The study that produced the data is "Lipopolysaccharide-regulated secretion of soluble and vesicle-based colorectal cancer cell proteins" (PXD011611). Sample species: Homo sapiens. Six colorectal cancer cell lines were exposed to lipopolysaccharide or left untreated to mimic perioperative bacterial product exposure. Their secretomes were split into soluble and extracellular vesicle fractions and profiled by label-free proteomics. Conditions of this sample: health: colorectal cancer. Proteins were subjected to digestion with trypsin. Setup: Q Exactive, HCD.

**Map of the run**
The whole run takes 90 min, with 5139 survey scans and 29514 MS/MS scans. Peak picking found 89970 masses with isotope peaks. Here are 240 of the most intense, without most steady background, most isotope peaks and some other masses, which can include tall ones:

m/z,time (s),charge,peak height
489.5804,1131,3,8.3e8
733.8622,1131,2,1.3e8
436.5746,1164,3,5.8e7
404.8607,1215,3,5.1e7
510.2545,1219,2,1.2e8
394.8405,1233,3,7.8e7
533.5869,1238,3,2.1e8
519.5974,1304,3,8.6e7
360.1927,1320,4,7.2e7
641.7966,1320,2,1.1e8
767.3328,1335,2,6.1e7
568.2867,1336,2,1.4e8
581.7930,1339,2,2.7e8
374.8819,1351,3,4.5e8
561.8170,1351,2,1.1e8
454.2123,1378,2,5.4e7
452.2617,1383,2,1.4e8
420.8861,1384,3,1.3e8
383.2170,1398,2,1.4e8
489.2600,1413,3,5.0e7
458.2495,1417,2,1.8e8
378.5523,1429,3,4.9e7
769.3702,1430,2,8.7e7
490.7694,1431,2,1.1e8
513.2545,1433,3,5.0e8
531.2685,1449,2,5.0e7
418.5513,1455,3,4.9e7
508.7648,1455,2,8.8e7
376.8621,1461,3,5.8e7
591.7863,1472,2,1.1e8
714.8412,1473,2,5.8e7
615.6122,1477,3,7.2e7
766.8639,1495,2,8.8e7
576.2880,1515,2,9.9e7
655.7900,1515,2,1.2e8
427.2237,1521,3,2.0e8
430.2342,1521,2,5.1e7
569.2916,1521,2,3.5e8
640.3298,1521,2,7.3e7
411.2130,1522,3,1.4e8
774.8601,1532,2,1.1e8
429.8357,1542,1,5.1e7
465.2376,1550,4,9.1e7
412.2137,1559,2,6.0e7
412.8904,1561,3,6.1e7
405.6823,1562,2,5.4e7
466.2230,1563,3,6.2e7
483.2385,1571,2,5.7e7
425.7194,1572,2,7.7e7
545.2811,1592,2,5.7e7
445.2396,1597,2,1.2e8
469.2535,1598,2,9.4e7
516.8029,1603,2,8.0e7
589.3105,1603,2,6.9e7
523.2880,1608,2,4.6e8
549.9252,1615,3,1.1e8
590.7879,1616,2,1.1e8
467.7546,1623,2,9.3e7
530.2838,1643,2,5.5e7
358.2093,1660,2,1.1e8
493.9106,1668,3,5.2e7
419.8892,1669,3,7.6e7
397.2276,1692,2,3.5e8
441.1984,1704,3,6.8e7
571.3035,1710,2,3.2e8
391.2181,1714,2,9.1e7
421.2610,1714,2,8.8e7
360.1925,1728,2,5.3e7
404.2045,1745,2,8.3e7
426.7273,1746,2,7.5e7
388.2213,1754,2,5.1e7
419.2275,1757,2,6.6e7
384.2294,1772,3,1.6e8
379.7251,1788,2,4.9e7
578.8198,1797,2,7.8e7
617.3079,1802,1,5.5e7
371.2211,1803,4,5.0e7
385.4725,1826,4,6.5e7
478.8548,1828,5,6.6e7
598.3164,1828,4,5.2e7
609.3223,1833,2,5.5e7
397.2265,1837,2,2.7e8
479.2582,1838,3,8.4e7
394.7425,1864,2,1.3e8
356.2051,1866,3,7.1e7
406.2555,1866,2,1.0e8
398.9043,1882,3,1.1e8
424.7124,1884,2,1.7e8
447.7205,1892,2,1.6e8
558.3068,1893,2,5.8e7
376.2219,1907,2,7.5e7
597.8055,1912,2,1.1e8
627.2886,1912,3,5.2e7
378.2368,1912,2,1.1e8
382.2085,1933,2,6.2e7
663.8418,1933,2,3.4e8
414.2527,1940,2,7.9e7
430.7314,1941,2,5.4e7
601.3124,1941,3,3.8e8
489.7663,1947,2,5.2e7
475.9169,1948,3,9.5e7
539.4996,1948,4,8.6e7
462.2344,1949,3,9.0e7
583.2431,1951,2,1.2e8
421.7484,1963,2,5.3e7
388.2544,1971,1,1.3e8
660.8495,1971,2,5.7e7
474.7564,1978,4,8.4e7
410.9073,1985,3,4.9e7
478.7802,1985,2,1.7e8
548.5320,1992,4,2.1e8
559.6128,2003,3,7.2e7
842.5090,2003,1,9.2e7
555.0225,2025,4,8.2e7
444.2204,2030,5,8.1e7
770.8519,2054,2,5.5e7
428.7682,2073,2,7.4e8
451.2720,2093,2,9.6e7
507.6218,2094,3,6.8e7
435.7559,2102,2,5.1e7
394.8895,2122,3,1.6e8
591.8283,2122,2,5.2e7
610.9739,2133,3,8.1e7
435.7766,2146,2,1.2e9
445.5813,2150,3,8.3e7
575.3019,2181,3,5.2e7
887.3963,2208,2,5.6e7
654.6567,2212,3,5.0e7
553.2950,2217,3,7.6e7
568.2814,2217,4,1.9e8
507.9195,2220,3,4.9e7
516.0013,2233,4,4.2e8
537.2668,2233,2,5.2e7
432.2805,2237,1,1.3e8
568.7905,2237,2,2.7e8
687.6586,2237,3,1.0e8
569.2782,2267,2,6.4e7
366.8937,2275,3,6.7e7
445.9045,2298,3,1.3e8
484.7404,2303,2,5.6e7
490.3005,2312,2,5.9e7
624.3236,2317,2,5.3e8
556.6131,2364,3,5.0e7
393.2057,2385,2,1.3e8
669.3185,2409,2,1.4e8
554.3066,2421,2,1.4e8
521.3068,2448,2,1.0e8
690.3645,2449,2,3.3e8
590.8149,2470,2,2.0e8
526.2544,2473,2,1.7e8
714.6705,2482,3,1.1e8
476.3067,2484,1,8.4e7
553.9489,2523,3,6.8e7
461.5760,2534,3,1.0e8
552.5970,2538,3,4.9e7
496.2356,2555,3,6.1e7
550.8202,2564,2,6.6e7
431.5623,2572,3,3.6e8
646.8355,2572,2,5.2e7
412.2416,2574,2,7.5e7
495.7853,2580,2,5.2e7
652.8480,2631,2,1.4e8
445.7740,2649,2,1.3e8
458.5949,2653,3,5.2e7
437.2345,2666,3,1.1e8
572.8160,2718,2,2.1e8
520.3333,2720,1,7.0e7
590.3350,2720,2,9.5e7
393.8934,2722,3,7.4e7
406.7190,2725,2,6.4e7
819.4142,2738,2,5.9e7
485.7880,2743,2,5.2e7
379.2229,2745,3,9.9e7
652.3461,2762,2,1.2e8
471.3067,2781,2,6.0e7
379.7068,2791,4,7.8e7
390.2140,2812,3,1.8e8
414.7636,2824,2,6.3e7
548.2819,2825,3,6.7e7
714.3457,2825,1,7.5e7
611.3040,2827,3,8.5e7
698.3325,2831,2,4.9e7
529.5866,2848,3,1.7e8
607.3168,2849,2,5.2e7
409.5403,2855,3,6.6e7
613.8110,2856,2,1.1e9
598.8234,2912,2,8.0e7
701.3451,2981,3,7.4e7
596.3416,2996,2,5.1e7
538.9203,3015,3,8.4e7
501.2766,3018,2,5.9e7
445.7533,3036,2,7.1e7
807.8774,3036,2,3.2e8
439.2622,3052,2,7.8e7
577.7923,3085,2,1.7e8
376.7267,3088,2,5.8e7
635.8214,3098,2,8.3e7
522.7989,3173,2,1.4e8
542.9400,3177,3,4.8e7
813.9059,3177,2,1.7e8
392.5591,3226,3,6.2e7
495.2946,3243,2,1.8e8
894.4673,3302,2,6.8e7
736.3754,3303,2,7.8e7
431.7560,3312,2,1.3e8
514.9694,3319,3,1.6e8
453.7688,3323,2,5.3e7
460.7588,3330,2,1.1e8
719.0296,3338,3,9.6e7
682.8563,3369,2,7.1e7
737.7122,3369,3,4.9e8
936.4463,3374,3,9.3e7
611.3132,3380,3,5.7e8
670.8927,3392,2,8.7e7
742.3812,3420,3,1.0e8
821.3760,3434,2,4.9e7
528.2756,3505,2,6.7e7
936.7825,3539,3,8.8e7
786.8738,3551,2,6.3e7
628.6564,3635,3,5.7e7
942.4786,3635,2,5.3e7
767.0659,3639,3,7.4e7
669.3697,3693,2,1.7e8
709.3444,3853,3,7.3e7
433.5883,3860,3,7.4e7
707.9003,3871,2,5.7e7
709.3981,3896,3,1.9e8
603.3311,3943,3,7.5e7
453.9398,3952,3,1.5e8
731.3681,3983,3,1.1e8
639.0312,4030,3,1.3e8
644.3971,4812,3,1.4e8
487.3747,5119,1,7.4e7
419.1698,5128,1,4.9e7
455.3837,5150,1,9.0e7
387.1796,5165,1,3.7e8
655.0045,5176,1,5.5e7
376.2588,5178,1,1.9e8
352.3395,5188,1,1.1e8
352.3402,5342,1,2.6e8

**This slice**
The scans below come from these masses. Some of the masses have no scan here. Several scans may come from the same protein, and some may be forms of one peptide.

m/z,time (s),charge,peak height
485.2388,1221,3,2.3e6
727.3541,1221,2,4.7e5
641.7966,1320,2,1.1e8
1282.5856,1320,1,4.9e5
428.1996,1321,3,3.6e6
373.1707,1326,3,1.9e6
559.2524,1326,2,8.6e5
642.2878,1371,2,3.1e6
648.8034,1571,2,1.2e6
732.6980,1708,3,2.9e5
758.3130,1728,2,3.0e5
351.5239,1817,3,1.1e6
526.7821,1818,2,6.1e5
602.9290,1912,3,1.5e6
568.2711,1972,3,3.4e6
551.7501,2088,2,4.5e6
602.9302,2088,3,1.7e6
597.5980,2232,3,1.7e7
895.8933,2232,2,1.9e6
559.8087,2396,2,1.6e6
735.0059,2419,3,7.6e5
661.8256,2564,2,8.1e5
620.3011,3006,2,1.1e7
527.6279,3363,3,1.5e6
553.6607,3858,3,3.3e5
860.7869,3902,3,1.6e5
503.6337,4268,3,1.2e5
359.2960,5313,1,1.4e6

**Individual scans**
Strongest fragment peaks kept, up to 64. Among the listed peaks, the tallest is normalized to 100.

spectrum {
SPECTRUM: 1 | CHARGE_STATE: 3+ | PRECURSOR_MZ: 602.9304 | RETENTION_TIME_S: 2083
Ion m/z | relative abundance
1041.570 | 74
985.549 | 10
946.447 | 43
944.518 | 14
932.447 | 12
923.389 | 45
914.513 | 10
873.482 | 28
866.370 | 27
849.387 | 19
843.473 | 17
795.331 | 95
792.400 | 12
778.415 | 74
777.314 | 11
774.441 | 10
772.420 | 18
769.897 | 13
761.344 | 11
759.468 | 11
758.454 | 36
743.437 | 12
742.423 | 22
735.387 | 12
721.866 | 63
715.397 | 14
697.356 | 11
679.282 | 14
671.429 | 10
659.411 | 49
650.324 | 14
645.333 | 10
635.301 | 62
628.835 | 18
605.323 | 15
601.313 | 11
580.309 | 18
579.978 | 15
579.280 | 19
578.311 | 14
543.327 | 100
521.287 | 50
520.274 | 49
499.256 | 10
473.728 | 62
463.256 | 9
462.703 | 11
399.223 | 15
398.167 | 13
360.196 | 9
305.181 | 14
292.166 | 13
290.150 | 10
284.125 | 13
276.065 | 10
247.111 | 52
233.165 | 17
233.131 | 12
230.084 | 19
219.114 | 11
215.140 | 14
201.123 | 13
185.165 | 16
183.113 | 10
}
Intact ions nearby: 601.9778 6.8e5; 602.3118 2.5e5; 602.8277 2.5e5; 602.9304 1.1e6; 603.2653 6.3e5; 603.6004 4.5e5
Peptide call: YKFENW[Oxidation]GAC[Carbamidomethyl]DGGTGTK
Confidence in the match: fair, 65%
Alternatives: none
From: Midkine (MDK, P21741), if the peptide is right
Fragment assignments: y3 = 305.181, y5 = 463.256, y6 = 520.274, y7 = 635.301, y8 = 795.331, y8 2+ = 398.167, y9 = 866.370, y10 = 923.389, b2 = 292.166, y8-H2O = 777.314, b7-NH3 2+ = 462.703

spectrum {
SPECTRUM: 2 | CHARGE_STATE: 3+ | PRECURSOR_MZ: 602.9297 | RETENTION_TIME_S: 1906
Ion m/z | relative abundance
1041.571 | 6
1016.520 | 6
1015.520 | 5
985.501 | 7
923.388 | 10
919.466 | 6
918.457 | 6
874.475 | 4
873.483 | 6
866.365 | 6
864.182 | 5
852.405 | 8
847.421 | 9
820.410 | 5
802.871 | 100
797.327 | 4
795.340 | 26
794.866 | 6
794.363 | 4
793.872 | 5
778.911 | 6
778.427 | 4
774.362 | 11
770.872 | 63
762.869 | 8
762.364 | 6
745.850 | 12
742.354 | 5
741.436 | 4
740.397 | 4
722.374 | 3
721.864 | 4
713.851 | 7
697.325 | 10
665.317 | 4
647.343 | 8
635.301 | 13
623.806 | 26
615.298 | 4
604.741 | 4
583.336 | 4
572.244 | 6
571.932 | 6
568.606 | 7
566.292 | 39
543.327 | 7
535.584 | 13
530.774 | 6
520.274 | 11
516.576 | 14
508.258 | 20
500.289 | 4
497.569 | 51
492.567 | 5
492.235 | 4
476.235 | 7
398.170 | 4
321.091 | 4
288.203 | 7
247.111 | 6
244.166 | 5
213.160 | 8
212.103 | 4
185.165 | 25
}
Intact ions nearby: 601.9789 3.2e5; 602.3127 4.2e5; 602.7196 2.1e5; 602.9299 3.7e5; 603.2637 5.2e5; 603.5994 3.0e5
Peptide call: YKFENW[Oxidation]GAC[Carbamidomethyl]DGGTGTK
Confidence in the match: speculative, 35%
Alternatives: none
From: Midkine (MDK, P21741), if the peptide is right
Fragment assignments: y6 = 520.274, y7 = 635.301, y8 = 795.340, y8 2+ = 398.170, y9 = 866.365, y10 = 923.388

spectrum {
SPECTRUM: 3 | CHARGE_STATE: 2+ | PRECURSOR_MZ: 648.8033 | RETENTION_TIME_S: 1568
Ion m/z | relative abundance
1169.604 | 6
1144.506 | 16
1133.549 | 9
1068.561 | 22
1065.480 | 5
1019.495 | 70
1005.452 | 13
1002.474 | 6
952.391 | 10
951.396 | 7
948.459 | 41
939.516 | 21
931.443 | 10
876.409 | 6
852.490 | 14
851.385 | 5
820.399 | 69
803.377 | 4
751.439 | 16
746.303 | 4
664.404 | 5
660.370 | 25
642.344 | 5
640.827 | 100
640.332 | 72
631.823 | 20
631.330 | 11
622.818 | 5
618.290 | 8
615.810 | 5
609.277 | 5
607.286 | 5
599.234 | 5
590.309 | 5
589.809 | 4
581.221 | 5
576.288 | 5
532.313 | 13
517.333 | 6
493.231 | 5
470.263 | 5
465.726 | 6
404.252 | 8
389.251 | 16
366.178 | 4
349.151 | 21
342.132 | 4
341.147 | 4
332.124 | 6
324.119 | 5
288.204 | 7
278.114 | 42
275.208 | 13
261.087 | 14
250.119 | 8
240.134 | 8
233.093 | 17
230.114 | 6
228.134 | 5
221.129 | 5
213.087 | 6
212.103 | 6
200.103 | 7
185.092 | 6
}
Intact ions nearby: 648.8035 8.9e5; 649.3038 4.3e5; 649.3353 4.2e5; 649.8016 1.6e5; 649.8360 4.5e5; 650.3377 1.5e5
Peptide call: YNAQC[Carbamidomethyl]QE[Methyl]TIR
Confidence in the match: good, 90%
Alternatives: none
From: Midkine (MDK, P21741)
Fragment assignments: y2 = 288.204, y3 = 389.251, y4 = 532.313, y5 = 660.370, y6 = 820.399, y7 = 948.459, y8 = 1019.495, y9 = 1133.549, b2 = 278.114, b3 = 349.151, y6-NH3 = 803.377, y7-H2O 2+ = 465.726, y8-NH3 = 1002.474, b2-NH3 = 261.087, b3-NH3 = 332.124, a2 = 250.119, AQ internal = 200.103

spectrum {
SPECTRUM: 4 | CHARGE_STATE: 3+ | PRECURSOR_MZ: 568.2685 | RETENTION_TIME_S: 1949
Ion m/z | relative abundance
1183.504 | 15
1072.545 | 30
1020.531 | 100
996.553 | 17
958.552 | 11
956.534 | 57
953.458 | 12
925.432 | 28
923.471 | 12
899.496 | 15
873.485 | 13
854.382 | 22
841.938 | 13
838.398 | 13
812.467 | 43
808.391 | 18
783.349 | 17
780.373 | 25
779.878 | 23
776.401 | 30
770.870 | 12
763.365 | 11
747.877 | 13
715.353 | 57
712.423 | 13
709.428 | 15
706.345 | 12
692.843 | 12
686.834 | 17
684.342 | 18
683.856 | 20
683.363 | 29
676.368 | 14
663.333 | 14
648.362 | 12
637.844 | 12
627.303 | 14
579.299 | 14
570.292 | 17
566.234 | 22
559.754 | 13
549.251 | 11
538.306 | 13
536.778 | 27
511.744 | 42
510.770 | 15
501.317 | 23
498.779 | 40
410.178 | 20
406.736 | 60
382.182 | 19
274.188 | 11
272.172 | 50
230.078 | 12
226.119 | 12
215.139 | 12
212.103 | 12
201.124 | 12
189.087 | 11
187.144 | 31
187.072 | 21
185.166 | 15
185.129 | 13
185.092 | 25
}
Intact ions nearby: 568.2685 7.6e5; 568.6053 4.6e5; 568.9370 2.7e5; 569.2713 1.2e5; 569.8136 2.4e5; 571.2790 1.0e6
Peptide call: SGEGSQHPFGAM[Oxidation]NIVR
Confidence in the match: firm, 99%
Alternatives: none
From: Protein Hikeshi (HIKESHI, Q53FT3)
Fragment assignments: y2 = 274.188, y4 = 501.317, y5 = 648.362, y7 = 776.401, y8 = 923.471, y9 = 1020.531, y9 2+ = 510.770, y10 2+ = 579.299, y12 2+ = 686.834, y13 2+ = 715.353, y14 2+ = 779.878, y15 2+ = 808.391, y9-CH4SO = 956.534, y13-H2O 2+ = 706.345, y14-CH4SO 2+ = 747.877, y14-H2O 2+ = 770.870, GSQH internal = 410.178, y14 2+ iso1 = 780.373

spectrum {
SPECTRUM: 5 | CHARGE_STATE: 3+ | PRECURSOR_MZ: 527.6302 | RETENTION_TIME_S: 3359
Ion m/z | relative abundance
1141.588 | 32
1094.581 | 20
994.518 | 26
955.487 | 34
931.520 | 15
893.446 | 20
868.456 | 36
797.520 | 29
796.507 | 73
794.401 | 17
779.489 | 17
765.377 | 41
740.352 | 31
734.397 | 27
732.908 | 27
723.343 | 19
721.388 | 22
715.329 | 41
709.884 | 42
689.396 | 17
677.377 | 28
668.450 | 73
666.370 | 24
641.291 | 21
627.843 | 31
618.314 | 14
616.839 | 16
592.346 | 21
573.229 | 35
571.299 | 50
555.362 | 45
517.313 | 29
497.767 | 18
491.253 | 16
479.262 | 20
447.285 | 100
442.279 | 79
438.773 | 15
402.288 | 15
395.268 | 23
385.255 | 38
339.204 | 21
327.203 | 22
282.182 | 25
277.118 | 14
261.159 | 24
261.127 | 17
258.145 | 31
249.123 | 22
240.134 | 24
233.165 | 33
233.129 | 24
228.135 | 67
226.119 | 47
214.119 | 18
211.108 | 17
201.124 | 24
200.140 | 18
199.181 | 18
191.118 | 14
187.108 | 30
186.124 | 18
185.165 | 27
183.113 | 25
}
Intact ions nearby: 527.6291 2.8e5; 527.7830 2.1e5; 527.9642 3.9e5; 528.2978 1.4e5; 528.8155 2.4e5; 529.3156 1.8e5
Peptide call: LNVIFTKFDEVQK
Confidence in the match: firm, 99%
Alternatives: none
From: CLIP-associating protein 1 (CLASP1, Q7Z460)
Fragment assignments: y5 = 618.314, y6 = 765.377, y8 = 994.518, y8 2+ = 497.767, y9 = 1141.588, y9 2+ = 571.299, y10 2+ = 627.843, y11 2+ = 677.377, y12 2+ = 734.397, b2 = 228.135, b3 = 327.203, y2-NH3 = 258.145, b2-NH3 = 211.108, a2 = 200.140

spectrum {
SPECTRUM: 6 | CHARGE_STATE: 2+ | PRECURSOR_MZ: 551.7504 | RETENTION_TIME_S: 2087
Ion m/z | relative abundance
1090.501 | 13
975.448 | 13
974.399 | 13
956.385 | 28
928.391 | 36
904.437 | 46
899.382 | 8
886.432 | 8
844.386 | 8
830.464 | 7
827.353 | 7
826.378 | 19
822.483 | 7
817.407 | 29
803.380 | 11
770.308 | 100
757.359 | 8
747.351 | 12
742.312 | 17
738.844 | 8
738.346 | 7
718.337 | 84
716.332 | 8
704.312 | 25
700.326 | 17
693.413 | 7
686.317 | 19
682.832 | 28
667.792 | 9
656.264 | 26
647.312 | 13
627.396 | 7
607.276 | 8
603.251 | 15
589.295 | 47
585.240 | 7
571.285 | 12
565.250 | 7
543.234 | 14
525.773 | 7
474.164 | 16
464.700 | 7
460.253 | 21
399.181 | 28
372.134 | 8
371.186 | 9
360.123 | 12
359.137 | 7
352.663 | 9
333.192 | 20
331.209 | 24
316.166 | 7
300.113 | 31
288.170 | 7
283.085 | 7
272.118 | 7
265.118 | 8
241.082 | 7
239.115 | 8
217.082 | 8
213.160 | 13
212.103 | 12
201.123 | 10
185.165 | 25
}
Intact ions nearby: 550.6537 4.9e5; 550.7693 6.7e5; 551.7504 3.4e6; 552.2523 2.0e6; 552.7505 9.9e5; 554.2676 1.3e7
Peptide call: C[Pyro-carbamidomethyl]RVPC[Carbamidomethyl]NWK
Confidence in the match: fair, 75%
Alternatives: none
From: Midkine (MDK, P21741), if the peptide is right
Fragment assignments: y2 = 333.192, y5 = 704.312, y5 2+ = 352.663, y6 = 803.380, b2 = 300.113, b3 = 399.181, b5 = 656.264, b6 = 770.308, b7 = 956.385, y2-NH3 = 316.166, b2-NH3 = 283.085, a2 = 272.118, a3 = 371.186, a6 = 742.312, a7 = 928.391, parent-NH3 2+ = 543.234, PC[Carbamidomethyl]N internal = 372.134

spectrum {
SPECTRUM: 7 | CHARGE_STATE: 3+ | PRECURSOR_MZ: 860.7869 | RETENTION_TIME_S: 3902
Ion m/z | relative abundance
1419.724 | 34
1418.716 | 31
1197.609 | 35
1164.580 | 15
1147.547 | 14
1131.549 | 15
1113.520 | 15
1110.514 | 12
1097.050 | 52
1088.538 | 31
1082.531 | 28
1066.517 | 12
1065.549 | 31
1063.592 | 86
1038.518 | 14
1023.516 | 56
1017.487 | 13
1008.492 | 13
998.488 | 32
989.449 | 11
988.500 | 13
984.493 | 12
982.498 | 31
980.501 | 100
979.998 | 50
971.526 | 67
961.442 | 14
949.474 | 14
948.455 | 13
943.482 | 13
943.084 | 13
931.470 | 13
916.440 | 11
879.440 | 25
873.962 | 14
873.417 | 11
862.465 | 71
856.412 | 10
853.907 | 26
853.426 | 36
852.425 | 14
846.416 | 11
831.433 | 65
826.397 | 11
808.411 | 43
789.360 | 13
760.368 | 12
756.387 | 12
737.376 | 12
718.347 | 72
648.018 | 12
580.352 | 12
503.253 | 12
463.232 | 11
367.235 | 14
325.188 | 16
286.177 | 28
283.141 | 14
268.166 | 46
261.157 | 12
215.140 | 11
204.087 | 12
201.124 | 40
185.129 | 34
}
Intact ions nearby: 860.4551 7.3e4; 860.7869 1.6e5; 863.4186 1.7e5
Peptide call: no reliable match

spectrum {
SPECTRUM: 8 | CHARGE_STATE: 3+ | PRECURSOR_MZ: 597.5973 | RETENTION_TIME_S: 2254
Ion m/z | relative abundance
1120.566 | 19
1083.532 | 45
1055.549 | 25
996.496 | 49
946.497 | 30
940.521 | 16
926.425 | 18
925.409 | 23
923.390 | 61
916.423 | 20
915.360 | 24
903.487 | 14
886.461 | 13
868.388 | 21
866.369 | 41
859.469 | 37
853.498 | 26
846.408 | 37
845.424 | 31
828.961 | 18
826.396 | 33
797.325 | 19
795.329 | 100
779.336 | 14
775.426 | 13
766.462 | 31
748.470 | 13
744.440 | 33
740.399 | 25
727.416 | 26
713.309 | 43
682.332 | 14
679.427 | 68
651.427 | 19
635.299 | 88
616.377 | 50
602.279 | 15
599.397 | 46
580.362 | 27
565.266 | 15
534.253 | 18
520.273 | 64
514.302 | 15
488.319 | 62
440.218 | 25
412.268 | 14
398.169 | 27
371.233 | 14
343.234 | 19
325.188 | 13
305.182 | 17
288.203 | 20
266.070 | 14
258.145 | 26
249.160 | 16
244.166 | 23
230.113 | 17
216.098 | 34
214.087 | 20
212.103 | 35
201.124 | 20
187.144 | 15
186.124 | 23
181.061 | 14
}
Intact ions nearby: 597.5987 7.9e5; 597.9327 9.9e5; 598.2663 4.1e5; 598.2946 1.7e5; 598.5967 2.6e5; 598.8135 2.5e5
Peptide call: YKFENWGAC[Carbamidomethyl]DGGTGTK
Confidence in the match: good, 90%
Alternatives: none
From: Midkine (MDK, P21741)
Fragment assignments: y3 = 305.182, y6 = 520.273, y7 = 635.299, y8 = 795.329, y8 2+ = 398.169, y9 = 866.369, y10 = 923.390, GGT internal = 216.098

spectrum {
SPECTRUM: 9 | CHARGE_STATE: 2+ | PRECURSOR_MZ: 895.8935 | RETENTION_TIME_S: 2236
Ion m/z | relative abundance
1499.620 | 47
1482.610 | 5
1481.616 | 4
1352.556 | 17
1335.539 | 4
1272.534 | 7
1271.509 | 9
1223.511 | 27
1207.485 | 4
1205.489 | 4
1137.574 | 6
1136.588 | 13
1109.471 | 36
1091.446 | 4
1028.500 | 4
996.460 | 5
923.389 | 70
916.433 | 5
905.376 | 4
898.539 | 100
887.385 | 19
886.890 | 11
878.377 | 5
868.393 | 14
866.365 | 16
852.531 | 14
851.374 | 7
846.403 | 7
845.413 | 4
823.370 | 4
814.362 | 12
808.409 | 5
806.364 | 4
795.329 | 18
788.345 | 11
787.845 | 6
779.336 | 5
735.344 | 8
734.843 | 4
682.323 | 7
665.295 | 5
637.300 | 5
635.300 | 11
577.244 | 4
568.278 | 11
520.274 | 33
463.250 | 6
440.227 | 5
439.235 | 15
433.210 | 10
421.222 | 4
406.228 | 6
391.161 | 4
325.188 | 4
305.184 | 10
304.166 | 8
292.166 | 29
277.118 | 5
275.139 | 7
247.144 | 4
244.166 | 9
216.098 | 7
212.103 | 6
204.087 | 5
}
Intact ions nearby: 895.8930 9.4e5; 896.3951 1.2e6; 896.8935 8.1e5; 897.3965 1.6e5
The same neutral mass as scan 8, at another charge and at about the same time. The peaks in common include scan 8's y3, y6, y7, y8, y9 and y10.
Peptide call: YKFENWGAC[Carbamidomethyl]DGGTGTK
Confidence in the match: firm, 99%
Alternatives: none
From: Midkine (MDK, P21741)
Fragment assignments: y3 = 305.184, y4 = 406.228, y5 = 463.250, y6 = 520.274, y7 = 635.300, y8 = 795.329, y9 = 866.365, y10 = 923.389, y11 = 1109.471, y12 = 1223.511, y13 = 1352.556, y14 = 1499.620, y15 2+ = 814.362, b2 = 292.166, b3 = 439.235, b4 = 568.278, b5 = 682.323, b6 = 868.393, b8 = 996.460, b10 = 1271.509, y10-H2O = 905.376, y11-H2O = 1091.446, y12-H2O = 1205.489, y13-NH3 = 1335.539, y14-H2O = 1481.616, y14-NH3 = 1482.610, b2-NH3 = 275.139, b3-H2O = 421.222, b5-NH3 = 665.295, b6-NH3 = 851.374, parent-H2O 2+ = 886.890, parent-NH3 2+ = 887.385, GGT internal = 216.098, FE internal = 277.118, FEN internal = 391.161, FENW internal = 577.244

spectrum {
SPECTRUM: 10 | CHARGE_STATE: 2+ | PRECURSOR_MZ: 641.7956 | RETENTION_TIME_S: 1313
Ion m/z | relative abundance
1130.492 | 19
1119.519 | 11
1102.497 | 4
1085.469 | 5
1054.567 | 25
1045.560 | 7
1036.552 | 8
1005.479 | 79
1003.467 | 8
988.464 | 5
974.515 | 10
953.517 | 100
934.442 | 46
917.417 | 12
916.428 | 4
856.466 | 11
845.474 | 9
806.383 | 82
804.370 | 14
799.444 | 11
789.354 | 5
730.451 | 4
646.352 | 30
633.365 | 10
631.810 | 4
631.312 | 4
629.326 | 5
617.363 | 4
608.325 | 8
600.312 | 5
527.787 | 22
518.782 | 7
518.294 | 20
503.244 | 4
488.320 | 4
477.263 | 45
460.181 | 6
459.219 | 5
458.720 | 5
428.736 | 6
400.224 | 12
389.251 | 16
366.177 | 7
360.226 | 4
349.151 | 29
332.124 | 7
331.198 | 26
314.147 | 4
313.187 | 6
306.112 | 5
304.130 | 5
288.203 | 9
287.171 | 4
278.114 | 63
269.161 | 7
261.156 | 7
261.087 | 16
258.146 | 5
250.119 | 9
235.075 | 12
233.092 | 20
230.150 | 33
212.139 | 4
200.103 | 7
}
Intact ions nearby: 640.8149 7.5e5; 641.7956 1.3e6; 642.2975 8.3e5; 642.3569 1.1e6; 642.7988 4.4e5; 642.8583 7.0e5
Relative to scan 3, the neutral mass is about 14.02 Da lighter. The peaks in common include that scan's b2, b3, y2 and y3. Moved by the same mass: that scan's y4 to 518.294, y5 to 646.352, y6 to 806.383, y7 to 934.442, y8 to 1005.479.
Peptide call: YNAQC[Carbamidomethyl]QETIR
Confidence in the match: firm, 99%
Alternatives: none
From: Midkine (MDK, P21741)
Fragment assignments: y2 = 288.203, y3 = 389.251, y4 = 518.294, y5 = 646.352, y6 = 806.383, y7 = 934.442, y8 = 1005.479, y8 2+ = 503.244, y9 = 1119.519, b2 = 278.114, b3 = 349.151, y5-NH3 = 629.326, y6-NH3 = 789.354, y7-H2O = 916.428, y7-NH3 = 917.417, y7-H2O 2+ = 458.720, y9-NH3 = 1102.497, b2-NH3 = 261.087, b3-NH3 = 332.124, b4-NH3 = 460.181, a2 = 250.119, AQ internal = 200.103, NAQ internal = 314.147, y7-H2O 2+ iso1 = 459.219
Likely also present: TKTPGPGAQSALR [z=2] - b2 = 230.150, b3 = 331.198, y8 = 799.444, y9 = 856.466, y10 = 953.517, y11 = 1054.567

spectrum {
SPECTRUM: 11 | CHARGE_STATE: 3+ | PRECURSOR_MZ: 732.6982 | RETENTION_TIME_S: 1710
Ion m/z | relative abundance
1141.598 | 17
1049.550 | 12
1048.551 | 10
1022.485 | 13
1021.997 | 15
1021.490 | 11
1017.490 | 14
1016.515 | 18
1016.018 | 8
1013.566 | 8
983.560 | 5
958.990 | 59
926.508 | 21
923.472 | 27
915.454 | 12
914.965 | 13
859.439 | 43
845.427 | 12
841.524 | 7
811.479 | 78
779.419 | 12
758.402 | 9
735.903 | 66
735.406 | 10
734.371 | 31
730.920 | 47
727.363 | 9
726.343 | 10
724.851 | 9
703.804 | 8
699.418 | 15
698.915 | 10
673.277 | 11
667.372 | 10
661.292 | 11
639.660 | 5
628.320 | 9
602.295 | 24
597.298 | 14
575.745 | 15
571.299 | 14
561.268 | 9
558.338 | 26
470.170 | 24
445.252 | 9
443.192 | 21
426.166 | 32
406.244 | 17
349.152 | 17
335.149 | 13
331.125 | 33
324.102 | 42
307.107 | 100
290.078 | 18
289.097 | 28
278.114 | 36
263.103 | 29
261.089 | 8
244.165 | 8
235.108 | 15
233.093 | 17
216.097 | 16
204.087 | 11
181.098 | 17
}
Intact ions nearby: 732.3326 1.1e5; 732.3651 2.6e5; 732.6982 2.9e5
Peptide call: YNAQC[Carbamidomethyl]QETIRVTKPC[Carbamidomethyl]TPK selected as M+2
Confidence in the match: good, 90%
Alternatives: none
From: Midkine (MDK, P21741)
Fragment assignments: y2 = 244.165, y5 = 602.295, y13 2+ = 779.419, y14 2+ = 859.439, y15 2+ = 923.472, y16 2+ = 958.990, y16 3+ = 639.660, y17 2+ = 1016.018, b2 = 278.114, b3 = 349.152, b14 2+ = 845.427, y15-NH3 2+ = 914.965, b2-NH3 = 261.089, parent-NH3 3+ = 726.343, y17 2+ iso1 = 1016.515

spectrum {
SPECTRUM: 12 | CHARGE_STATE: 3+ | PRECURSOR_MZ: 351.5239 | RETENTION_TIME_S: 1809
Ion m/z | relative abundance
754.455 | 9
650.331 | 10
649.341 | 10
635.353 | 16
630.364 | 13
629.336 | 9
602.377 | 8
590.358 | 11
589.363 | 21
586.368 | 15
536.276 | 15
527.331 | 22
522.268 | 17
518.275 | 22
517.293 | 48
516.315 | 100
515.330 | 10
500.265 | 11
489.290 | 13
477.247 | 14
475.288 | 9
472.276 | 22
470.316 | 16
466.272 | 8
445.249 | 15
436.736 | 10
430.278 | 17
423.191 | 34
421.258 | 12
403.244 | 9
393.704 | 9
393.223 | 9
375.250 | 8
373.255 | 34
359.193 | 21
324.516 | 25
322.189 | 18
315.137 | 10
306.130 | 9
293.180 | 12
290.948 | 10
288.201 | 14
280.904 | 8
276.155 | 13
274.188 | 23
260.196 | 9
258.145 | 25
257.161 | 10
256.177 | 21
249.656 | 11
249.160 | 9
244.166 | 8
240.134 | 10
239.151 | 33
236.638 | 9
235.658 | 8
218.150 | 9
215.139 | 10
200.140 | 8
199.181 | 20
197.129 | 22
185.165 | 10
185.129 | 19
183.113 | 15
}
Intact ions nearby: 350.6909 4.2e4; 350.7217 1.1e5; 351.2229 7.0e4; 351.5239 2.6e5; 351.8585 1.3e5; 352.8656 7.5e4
Peptide call: VRFNLM[Oxidation]EK
Confidence in the match: firm, 99%
Alternatives: none
From: Splicing factor 3B subunit 5 (SF3B5, Q9BWJ5)
Fragment assignments: y2 = 276.155, y3 = 423.191, y4 = 536.276, y7 2+ = 477.247, b2 = 256.177, b3 = 403.244, b4 = 517.293, b5 = 630.364, y2-H2O = 258.145, y3-CH4SO = 359.193, y4-CH4SO = 472.276, y7-CH4SO 2+ = 445.249, b2-NH3 = 239.151, b4-NH3 = 500.265, a3 = 375.250, a4 = 489.290, a5 = 602.377

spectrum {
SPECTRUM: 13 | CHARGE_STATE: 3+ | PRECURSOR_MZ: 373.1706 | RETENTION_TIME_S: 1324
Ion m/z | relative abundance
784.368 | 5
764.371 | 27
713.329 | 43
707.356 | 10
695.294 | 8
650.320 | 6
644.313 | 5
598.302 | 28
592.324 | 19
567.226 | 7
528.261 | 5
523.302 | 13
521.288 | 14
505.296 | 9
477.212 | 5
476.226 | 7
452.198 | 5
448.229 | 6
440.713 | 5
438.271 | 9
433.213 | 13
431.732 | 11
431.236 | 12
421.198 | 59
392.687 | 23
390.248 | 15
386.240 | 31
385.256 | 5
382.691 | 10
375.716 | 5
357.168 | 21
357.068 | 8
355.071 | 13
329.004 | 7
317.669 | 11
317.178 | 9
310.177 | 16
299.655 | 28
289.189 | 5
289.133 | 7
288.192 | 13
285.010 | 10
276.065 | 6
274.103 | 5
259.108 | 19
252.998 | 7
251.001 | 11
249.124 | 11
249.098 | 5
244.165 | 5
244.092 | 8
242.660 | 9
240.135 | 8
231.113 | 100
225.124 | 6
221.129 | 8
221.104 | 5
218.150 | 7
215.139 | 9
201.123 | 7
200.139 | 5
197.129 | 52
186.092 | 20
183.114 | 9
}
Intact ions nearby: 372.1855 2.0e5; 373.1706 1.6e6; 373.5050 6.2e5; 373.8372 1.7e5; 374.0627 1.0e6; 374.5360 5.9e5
Peptide call: EFGADC[Carbamidomethyl]KYK
Confidence in the match: firm, 99%
Alternatives: none
From: Midkine (MDK, P21741)
Fragment assignments: y2 = 310.177, y3 = 438.271, y4 = 598.302, y4 2+ = 299.655, y5 = 713.329, y5 2+ = 357.168, y6 = 784.368, y6 2+ = 392.687, y7 2+ = 421.198, b2-H2O = 259.108, a2 = 249.124, GAD internal = 244.092, C[Carbamidomethyl]KY internal = 452.198, DC[Carbamidomethyl]KY internal = 567.226
Likely also present: FTTGDAMSKR [z=3] - y3 = 390.248, y4 = 521.288, y5 = 592.324, y6 = 707.356, y7 = 764.371

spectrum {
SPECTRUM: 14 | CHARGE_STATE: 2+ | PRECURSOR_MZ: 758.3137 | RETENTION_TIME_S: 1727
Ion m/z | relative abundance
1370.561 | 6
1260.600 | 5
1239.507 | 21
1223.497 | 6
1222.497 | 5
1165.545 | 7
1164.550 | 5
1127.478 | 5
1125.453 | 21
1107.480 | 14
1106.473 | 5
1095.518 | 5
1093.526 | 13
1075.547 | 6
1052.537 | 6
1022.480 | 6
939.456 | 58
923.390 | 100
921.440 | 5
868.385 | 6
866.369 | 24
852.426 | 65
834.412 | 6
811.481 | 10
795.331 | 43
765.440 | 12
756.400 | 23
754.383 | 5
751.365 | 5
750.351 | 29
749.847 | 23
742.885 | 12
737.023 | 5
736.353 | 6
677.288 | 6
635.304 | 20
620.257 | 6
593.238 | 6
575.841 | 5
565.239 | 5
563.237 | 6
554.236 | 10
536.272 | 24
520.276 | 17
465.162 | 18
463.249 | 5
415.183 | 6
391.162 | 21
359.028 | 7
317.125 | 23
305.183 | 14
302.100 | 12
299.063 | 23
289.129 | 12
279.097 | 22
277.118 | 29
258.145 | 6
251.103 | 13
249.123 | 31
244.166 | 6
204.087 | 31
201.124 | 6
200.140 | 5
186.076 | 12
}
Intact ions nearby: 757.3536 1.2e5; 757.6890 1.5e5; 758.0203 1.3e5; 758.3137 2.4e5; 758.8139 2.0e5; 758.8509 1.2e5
Against scan 8, this peptide measures about 275.16 Da lighter. Shared peaks include that scan's y3, y6, y7, y8, y9 and y10.
Peptide call: FENW[Oxidation]GAC[Carbamidomethyl]DGGTGTK
Confidence in the match: good, 90%
Alternatives: none
From: Midkine (MDK, P21741)
Fragment assignments: y3 = 305.183, y5 = 463.249, y6 = 520.276, y7 = 635.304, y8 = 795.331, y9 = 866.369, y10 = 923.390, y11 2+ = 563.237, y12 = 1239.507, y12 2+ = 620.257, b2 = 277.118, b3 = 391.162, b4 = 593.238, y11-H2O 2+ = 554.236, a2 = 249.123, a4 = 565.239

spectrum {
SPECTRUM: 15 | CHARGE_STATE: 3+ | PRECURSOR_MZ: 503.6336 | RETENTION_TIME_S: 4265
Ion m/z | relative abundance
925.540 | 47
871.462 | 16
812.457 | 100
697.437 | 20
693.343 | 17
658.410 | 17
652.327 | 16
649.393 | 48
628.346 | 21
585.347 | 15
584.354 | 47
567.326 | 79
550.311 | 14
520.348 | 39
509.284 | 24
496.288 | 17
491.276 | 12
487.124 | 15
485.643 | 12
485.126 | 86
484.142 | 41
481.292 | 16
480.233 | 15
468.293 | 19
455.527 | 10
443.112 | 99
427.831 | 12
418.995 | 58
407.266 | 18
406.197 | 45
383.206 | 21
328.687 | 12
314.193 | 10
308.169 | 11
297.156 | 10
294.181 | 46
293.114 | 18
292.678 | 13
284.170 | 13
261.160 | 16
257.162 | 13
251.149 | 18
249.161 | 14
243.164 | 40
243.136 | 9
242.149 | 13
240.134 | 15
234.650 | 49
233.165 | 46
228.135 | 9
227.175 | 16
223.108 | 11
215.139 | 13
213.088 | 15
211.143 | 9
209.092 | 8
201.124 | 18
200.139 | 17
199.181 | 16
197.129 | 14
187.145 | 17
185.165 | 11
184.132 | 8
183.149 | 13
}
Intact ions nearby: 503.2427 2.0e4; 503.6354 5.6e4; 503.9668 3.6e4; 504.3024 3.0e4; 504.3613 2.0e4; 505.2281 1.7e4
Peptide call: KN[Deamidated]RIAIYELLFK
Confidence in the match: tentative, 55%
Alternatives: KNR[Deamidated]IAIYELLFK - tentative, 40%
From: Small ribosomal subunit protein eS10 (RPS10, P46783)
Fragment assignments under the best match: y2 = 294.181, y3 = 407.266, y4 = 520.348, y5 = 649.393, y6 = 812.457, y7 = 925.540, b4 2+ = 257.162, b5 = 584.354, b5 2+ = 292.678, b6 = 697.437, b3-NH3 = 383.206, b4-NH3 = 496.288, b5-NH3 = 567.326, IYE internal = 406.197

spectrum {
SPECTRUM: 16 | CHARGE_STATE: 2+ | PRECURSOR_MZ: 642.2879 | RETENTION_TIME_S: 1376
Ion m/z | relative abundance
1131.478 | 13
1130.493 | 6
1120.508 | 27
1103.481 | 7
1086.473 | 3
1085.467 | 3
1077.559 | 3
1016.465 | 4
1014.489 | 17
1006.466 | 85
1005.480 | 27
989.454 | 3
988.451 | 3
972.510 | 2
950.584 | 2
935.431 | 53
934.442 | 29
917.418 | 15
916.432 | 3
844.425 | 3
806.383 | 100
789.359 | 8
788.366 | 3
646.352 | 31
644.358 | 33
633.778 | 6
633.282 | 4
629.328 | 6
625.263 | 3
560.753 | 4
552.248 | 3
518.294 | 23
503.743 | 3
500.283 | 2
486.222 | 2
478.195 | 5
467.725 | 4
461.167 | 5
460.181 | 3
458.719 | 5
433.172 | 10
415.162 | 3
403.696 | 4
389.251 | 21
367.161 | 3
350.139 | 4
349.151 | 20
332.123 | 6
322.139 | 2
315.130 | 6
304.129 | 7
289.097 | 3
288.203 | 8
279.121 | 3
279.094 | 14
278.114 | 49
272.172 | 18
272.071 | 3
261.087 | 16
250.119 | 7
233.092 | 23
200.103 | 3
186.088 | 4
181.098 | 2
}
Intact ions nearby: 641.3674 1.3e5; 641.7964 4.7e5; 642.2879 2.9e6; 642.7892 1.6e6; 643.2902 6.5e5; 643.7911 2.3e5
Against scan 10, this peptide measures about 0.98 Da heavier. Recurring here: that scan's b2, b3, y2, y3, y4, y5 and y6. Moved by the same mass: scan 10's y7 to 935.431, y8 to 1006.466, y9 to 1120.508.
Peptide call: YNAQ[Deamidated]C[Carbamidomethyl]QETIR
Confidence in the match: tentative, 60%
Alternatives: YN[Deamidated]AQC[Carbamidomethyl]QETIR - speculative, 5%
From: Midkine (MDK, P21741), if the peptide is right
Fragment assignments under the best match: y2 = 288.203, y3 = 389.251, y4 = 518.294, y5 = 646.352, y6 = 806.383, y6 2+ = 403.696, y7 = 935.431, y8 = 1006.466, y9 = 1120.508, y9 2+ = 560.753, b2 = 278.114, b3 = 349.151, b4 = 478.195, y4-H2O = 500.283, y5-NH3 = 629.328, y6-H2O = 788.366, y6-NH3 = 789.359, y7-H2O = 917.418, y8-H2O = 988.451, y9-NH3 = 1103.481, y9-NH3 2+ = 552.248, b2-NH3 = 261.087, b3-NH3 = 332.123, b4-H2O = 460.181, b4-NH3 = 461.167, a2 = 250.119, parent-H2O 2+ = 633.282, parent-NH3 2+ = 633.778, NA internal = 186.088, C[Carbamidomethyl]Q internal = 289.097, NAQ[Deamidated] internal = 315.130, y8-H2O iso1 = 989.454

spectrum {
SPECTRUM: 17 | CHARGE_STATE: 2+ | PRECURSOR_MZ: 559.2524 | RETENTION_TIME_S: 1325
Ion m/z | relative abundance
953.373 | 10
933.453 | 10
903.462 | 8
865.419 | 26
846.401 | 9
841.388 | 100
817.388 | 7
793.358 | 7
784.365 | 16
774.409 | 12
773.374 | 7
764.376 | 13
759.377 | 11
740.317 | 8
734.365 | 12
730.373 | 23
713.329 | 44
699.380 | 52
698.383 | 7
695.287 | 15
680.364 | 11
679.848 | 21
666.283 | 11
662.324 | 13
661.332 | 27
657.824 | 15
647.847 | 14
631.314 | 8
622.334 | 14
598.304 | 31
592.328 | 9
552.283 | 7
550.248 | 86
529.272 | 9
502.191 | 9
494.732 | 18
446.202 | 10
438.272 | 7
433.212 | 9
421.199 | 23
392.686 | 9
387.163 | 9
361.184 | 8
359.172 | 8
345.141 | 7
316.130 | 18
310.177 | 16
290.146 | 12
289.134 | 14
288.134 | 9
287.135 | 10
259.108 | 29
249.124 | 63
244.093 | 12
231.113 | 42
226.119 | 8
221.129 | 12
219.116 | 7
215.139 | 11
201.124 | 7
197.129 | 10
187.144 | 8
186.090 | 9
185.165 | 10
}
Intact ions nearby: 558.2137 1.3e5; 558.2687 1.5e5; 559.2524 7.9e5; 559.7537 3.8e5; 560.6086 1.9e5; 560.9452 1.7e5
The same neutral mass as scan 13, in a different charge state and at about the same time. Shared peaks include that scan's y2, y3, y4, y5, y6, y6 2+ and y7 2+.
Peptide call: EFGADC[Carbamidomethyl]KYK
Confidence in the match: firm, 99%
Alternatives: none
From: Midkine (MDK, P21741)
Fragment assignments: y2 = 310.177, y3 = 438.272, y4 = 598.304, y5 = 713.329, y6 = 784.365, y6 2+ = 392.686, y7 = 841.388, y7 2+ = 421.199, y8 2+ = 494.732, b2-H2O = 259.108, b3-H2O = 316.130, b4-H2O = 387.163, b5-H2O = 502.191, a2 = 249.124, parent-H2O 2+ = 550.248, GAD internal = 244.093, C[Carbamidomethyl]K internal = 289.134

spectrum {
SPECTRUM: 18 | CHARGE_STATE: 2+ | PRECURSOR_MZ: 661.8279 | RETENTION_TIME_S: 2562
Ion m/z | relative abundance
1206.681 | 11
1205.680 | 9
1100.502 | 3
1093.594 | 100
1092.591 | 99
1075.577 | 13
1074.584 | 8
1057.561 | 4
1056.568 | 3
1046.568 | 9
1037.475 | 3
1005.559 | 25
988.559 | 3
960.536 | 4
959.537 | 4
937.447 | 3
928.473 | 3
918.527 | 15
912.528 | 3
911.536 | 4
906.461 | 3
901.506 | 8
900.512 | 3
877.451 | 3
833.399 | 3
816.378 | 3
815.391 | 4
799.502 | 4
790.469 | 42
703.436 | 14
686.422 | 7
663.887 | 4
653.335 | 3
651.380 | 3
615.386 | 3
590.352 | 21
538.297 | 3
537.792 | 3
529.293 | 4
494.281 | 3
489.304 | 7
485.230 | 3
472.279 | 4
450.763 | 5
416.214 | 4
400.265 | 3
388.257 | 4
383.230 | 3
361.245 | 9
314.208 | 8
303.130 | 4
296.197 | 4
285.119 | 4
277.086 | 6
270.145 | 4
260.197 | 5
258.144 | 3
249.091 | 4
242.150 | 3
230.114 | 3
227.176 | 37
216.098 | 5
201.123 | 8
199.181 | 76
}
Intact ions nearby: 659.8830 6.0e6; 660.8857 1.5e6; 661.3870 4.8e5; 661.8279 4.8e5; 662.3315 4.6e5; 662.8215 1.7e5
Peptide call: M[Oxidation]ESC[Carbamidomethyl]LAQVLQK
Confidence in the match: good, 90%
Alternatives: none
From: CLIP-associating protein 1 (CLASP1, Q7Z460)
Fragment assignments: y3 = 388.257, y5 = 615.386, y6 = 686.422, y7 = 799.502, y8 = 959.537, y9 = 1046.568, b2 = 277.086, y2-NH3 = 258.144, a2 = 249.091, y8 iso1 = 960.536

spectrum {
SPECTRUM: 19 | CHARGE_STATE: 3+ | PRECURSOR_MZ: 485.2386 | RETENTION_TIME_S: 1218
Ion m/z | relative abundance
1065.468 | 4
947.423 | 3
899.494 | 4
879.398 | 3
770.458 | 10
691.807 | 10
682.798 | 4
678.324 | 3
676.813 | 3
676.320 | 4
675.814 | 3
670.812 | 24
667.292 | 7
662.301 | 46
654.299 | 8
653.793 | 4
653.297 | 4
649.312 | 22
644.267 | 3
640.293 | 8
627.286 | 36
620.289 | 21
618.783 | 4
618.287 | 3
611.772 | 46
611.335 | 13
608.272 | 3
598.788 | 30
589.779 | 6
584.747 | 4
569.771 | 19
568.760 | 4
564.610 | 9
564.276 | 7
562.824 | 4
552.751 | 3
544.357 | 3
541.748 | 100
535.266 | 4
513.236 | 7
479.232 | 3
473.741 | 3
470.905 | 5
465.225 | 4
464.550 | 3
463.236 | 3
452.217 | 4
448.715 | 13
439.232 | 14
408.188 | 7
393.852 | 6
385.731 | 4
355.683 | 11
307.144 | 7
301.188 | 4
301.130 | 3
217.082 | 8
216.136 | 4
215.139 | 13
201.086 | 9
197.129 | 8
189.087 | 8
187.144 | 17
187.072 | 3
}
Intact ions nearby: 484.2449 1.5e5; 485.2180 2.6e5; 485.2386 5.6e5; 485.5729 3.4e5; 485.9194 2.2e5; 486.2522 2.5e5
Peptide call: LTR[Deamidated]GEADRDTYR
Confidence in the match: good, 90%
Alternatives: none
From: Small ribosomal subunit protein eS10 (RPS10, P46783)
Fragment assignments: y3 = 439.232, y5 2+ = 355.683, y7 2+ = 448.715, y8 2+ = 513.236, y9 2+ = 541.748, y10 2+ = 620.289, y11 2+ = 670.812, b2 = 215.139, y7-NH3 = 879.398, y9-NH3 = 1065.468, y10-NH3 2+ = 611.772, y11-NH3 2+ = 662.301, b2-H2O = 197.129, a2 = 187.144, parent-H2O 3+ = 479.232, GE internal = 187.072, DT-CO internal = 189.087, EA internal = 201.086, DT internal = 217.082

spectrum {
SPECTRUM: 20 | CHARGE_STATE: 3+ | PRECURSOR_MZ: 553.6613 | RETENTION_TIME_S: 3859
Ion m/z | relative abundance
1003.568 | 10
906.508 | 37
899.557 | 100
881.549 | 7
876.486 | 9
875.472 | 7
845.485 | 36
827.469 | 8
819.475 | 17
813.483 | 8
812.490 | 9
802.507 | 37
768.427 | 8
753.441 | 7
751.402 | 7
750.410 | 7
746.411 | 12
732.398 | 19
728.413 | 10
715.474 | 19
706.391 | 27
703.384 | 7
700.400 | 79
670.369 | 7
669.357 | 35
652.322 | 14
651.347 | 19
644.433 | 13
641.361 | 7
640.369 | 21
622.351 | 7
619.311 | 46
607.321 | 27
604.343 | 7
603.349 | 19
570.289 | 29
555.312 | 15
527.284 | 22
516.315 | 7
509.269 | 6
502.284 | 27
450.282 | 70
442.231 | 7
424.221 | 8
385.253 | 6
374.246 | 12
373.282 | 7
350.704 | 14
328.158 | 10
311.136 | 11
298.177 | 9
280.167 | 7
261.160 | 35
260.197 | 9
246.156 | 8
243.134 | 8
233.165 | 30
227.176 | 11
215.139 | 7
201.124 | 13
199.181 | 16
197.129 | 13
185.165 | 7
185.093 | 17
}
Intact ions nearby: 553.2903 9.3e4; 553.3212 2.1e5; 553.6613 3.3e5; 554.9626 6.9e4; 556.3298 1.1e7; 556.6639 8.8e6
Peptide call: FKAQIGTVLPSLIDR selected as M+1
Confidence in the match: good, 90%
Alternatives: none
From: CLIP-associating protein 1 (CLASP1, Q7Z460)
Fragment assignments: y4 = 516.315, y5 = 603.349, y6 = 700.400, y6 2+ = 350.704, y7 = 813.483, b7 = 746.411, b8 = 845.485, b7-H2O = 728.413, b8-H2O = 827.469

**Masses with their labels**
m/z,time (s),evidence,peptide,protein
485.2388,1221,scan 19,LTR[Deamidated]GEADRDTYR,RPS10
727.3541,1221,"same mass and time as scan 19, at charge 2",LTR[Deamidated]GEADRDTYR,RPS10
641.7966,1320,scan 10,YNAQC[Carbamidomethyl]QETIR,MDK
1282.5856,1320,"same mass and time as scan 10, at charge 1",YNAQC[Carbamidomethyl]QETIR,MDK
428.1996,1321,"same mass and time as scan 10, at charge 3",YNAQC[Carbamidomethyl]QETIR,MDK
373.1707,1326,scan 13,EFGADC[Carbamidomethyl]KYK,MDK
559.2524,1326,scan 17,EFGADC[Carbamidomethyl]KYK,MDK
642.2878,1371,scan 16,YNAQ[Deamidated]C[Carbamidomethyl]QETIR (uncertain),"MDK, if the peptide is right"
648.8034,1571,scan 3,YNAQC[Carbamidomethyl]QE[Methyl]TIR,MDK
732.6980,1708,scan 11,YNAQC[Carbamidomethyl]QETIRVTKPC[Carbamidomethyl]TPK selected as M+2,MDK
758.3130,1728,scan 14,FENW[Oxidation]GAC[Carbamidomethyl]DGGTGTK,MDK
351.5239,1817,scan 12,VRFNLM[Oxidation]EK,SF3B5
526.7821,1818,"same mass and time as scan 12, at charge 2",VRFNLM[Oxidation]EK,SF3B5
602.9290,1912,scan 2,YKFENW[Oxidation]GAC[Carbamidomethyl]DGGTGTK (only a guess),"MDK, if the peptide is right"
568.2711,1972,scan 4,SGEGSQHPFGAM[Oxidation]NIVR,HIKESHI
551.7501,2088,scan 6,C[Pyro-carbamidomethyl]RVPC[Carbamidomethyl]NWK (uncertain),"MDK, if the peptide is right"
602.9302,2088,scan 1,YKFENW[Oxidation]GAC[Carbamidomethyl]DGGTGTK (uncertain),"MDK, if the peptide is right"
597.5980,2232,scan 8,YKFENWGAC[Carbamidomethyl]DGGTGTK,MDK
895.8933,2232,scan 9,YKFENWGAC[Carbamidomethyl]DGGTGTK,MDK
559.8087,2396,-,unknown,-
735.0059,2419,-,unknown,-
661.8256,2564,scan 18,M[Oxidation]ESC[Carbamidomethyl]LAQVLQK,CLASP1
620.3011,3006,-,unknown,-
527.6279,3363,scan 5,LNVIFTKFDEVQK,CLASP1
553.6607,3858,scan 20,FKAQIGTVLPSLIDR selected as M+1,CLASP1
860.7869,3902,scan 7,unknown,-
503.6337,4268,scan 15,KN[Deamidated]RIAIYELLFK (site uncertain),RPS10
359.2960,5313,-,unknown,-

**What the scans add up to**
- Scans 3, 8, 9, 10, 11, 13, 14 and 17: 5 peptides of Midkine (MDK, P21741). These scans cover residues 79-101 and 112-129 of its 143 residues. Scans 1, 2, 6 and 16 may belong here too.
- Scans 5, 18 and 20: 3 peptides of CLIP-associating protein 1 (CLASP1, Q7Z460). These scans cover residues 5-15, 85-99 and 216-228 of its 1538 residues.
- Scans 15 and 19: 2 peptides of Small ribosomal subunit protein eS10 (RPS10, P46783). These scans cover residues 6-17 and 117-128 of its 165 residues.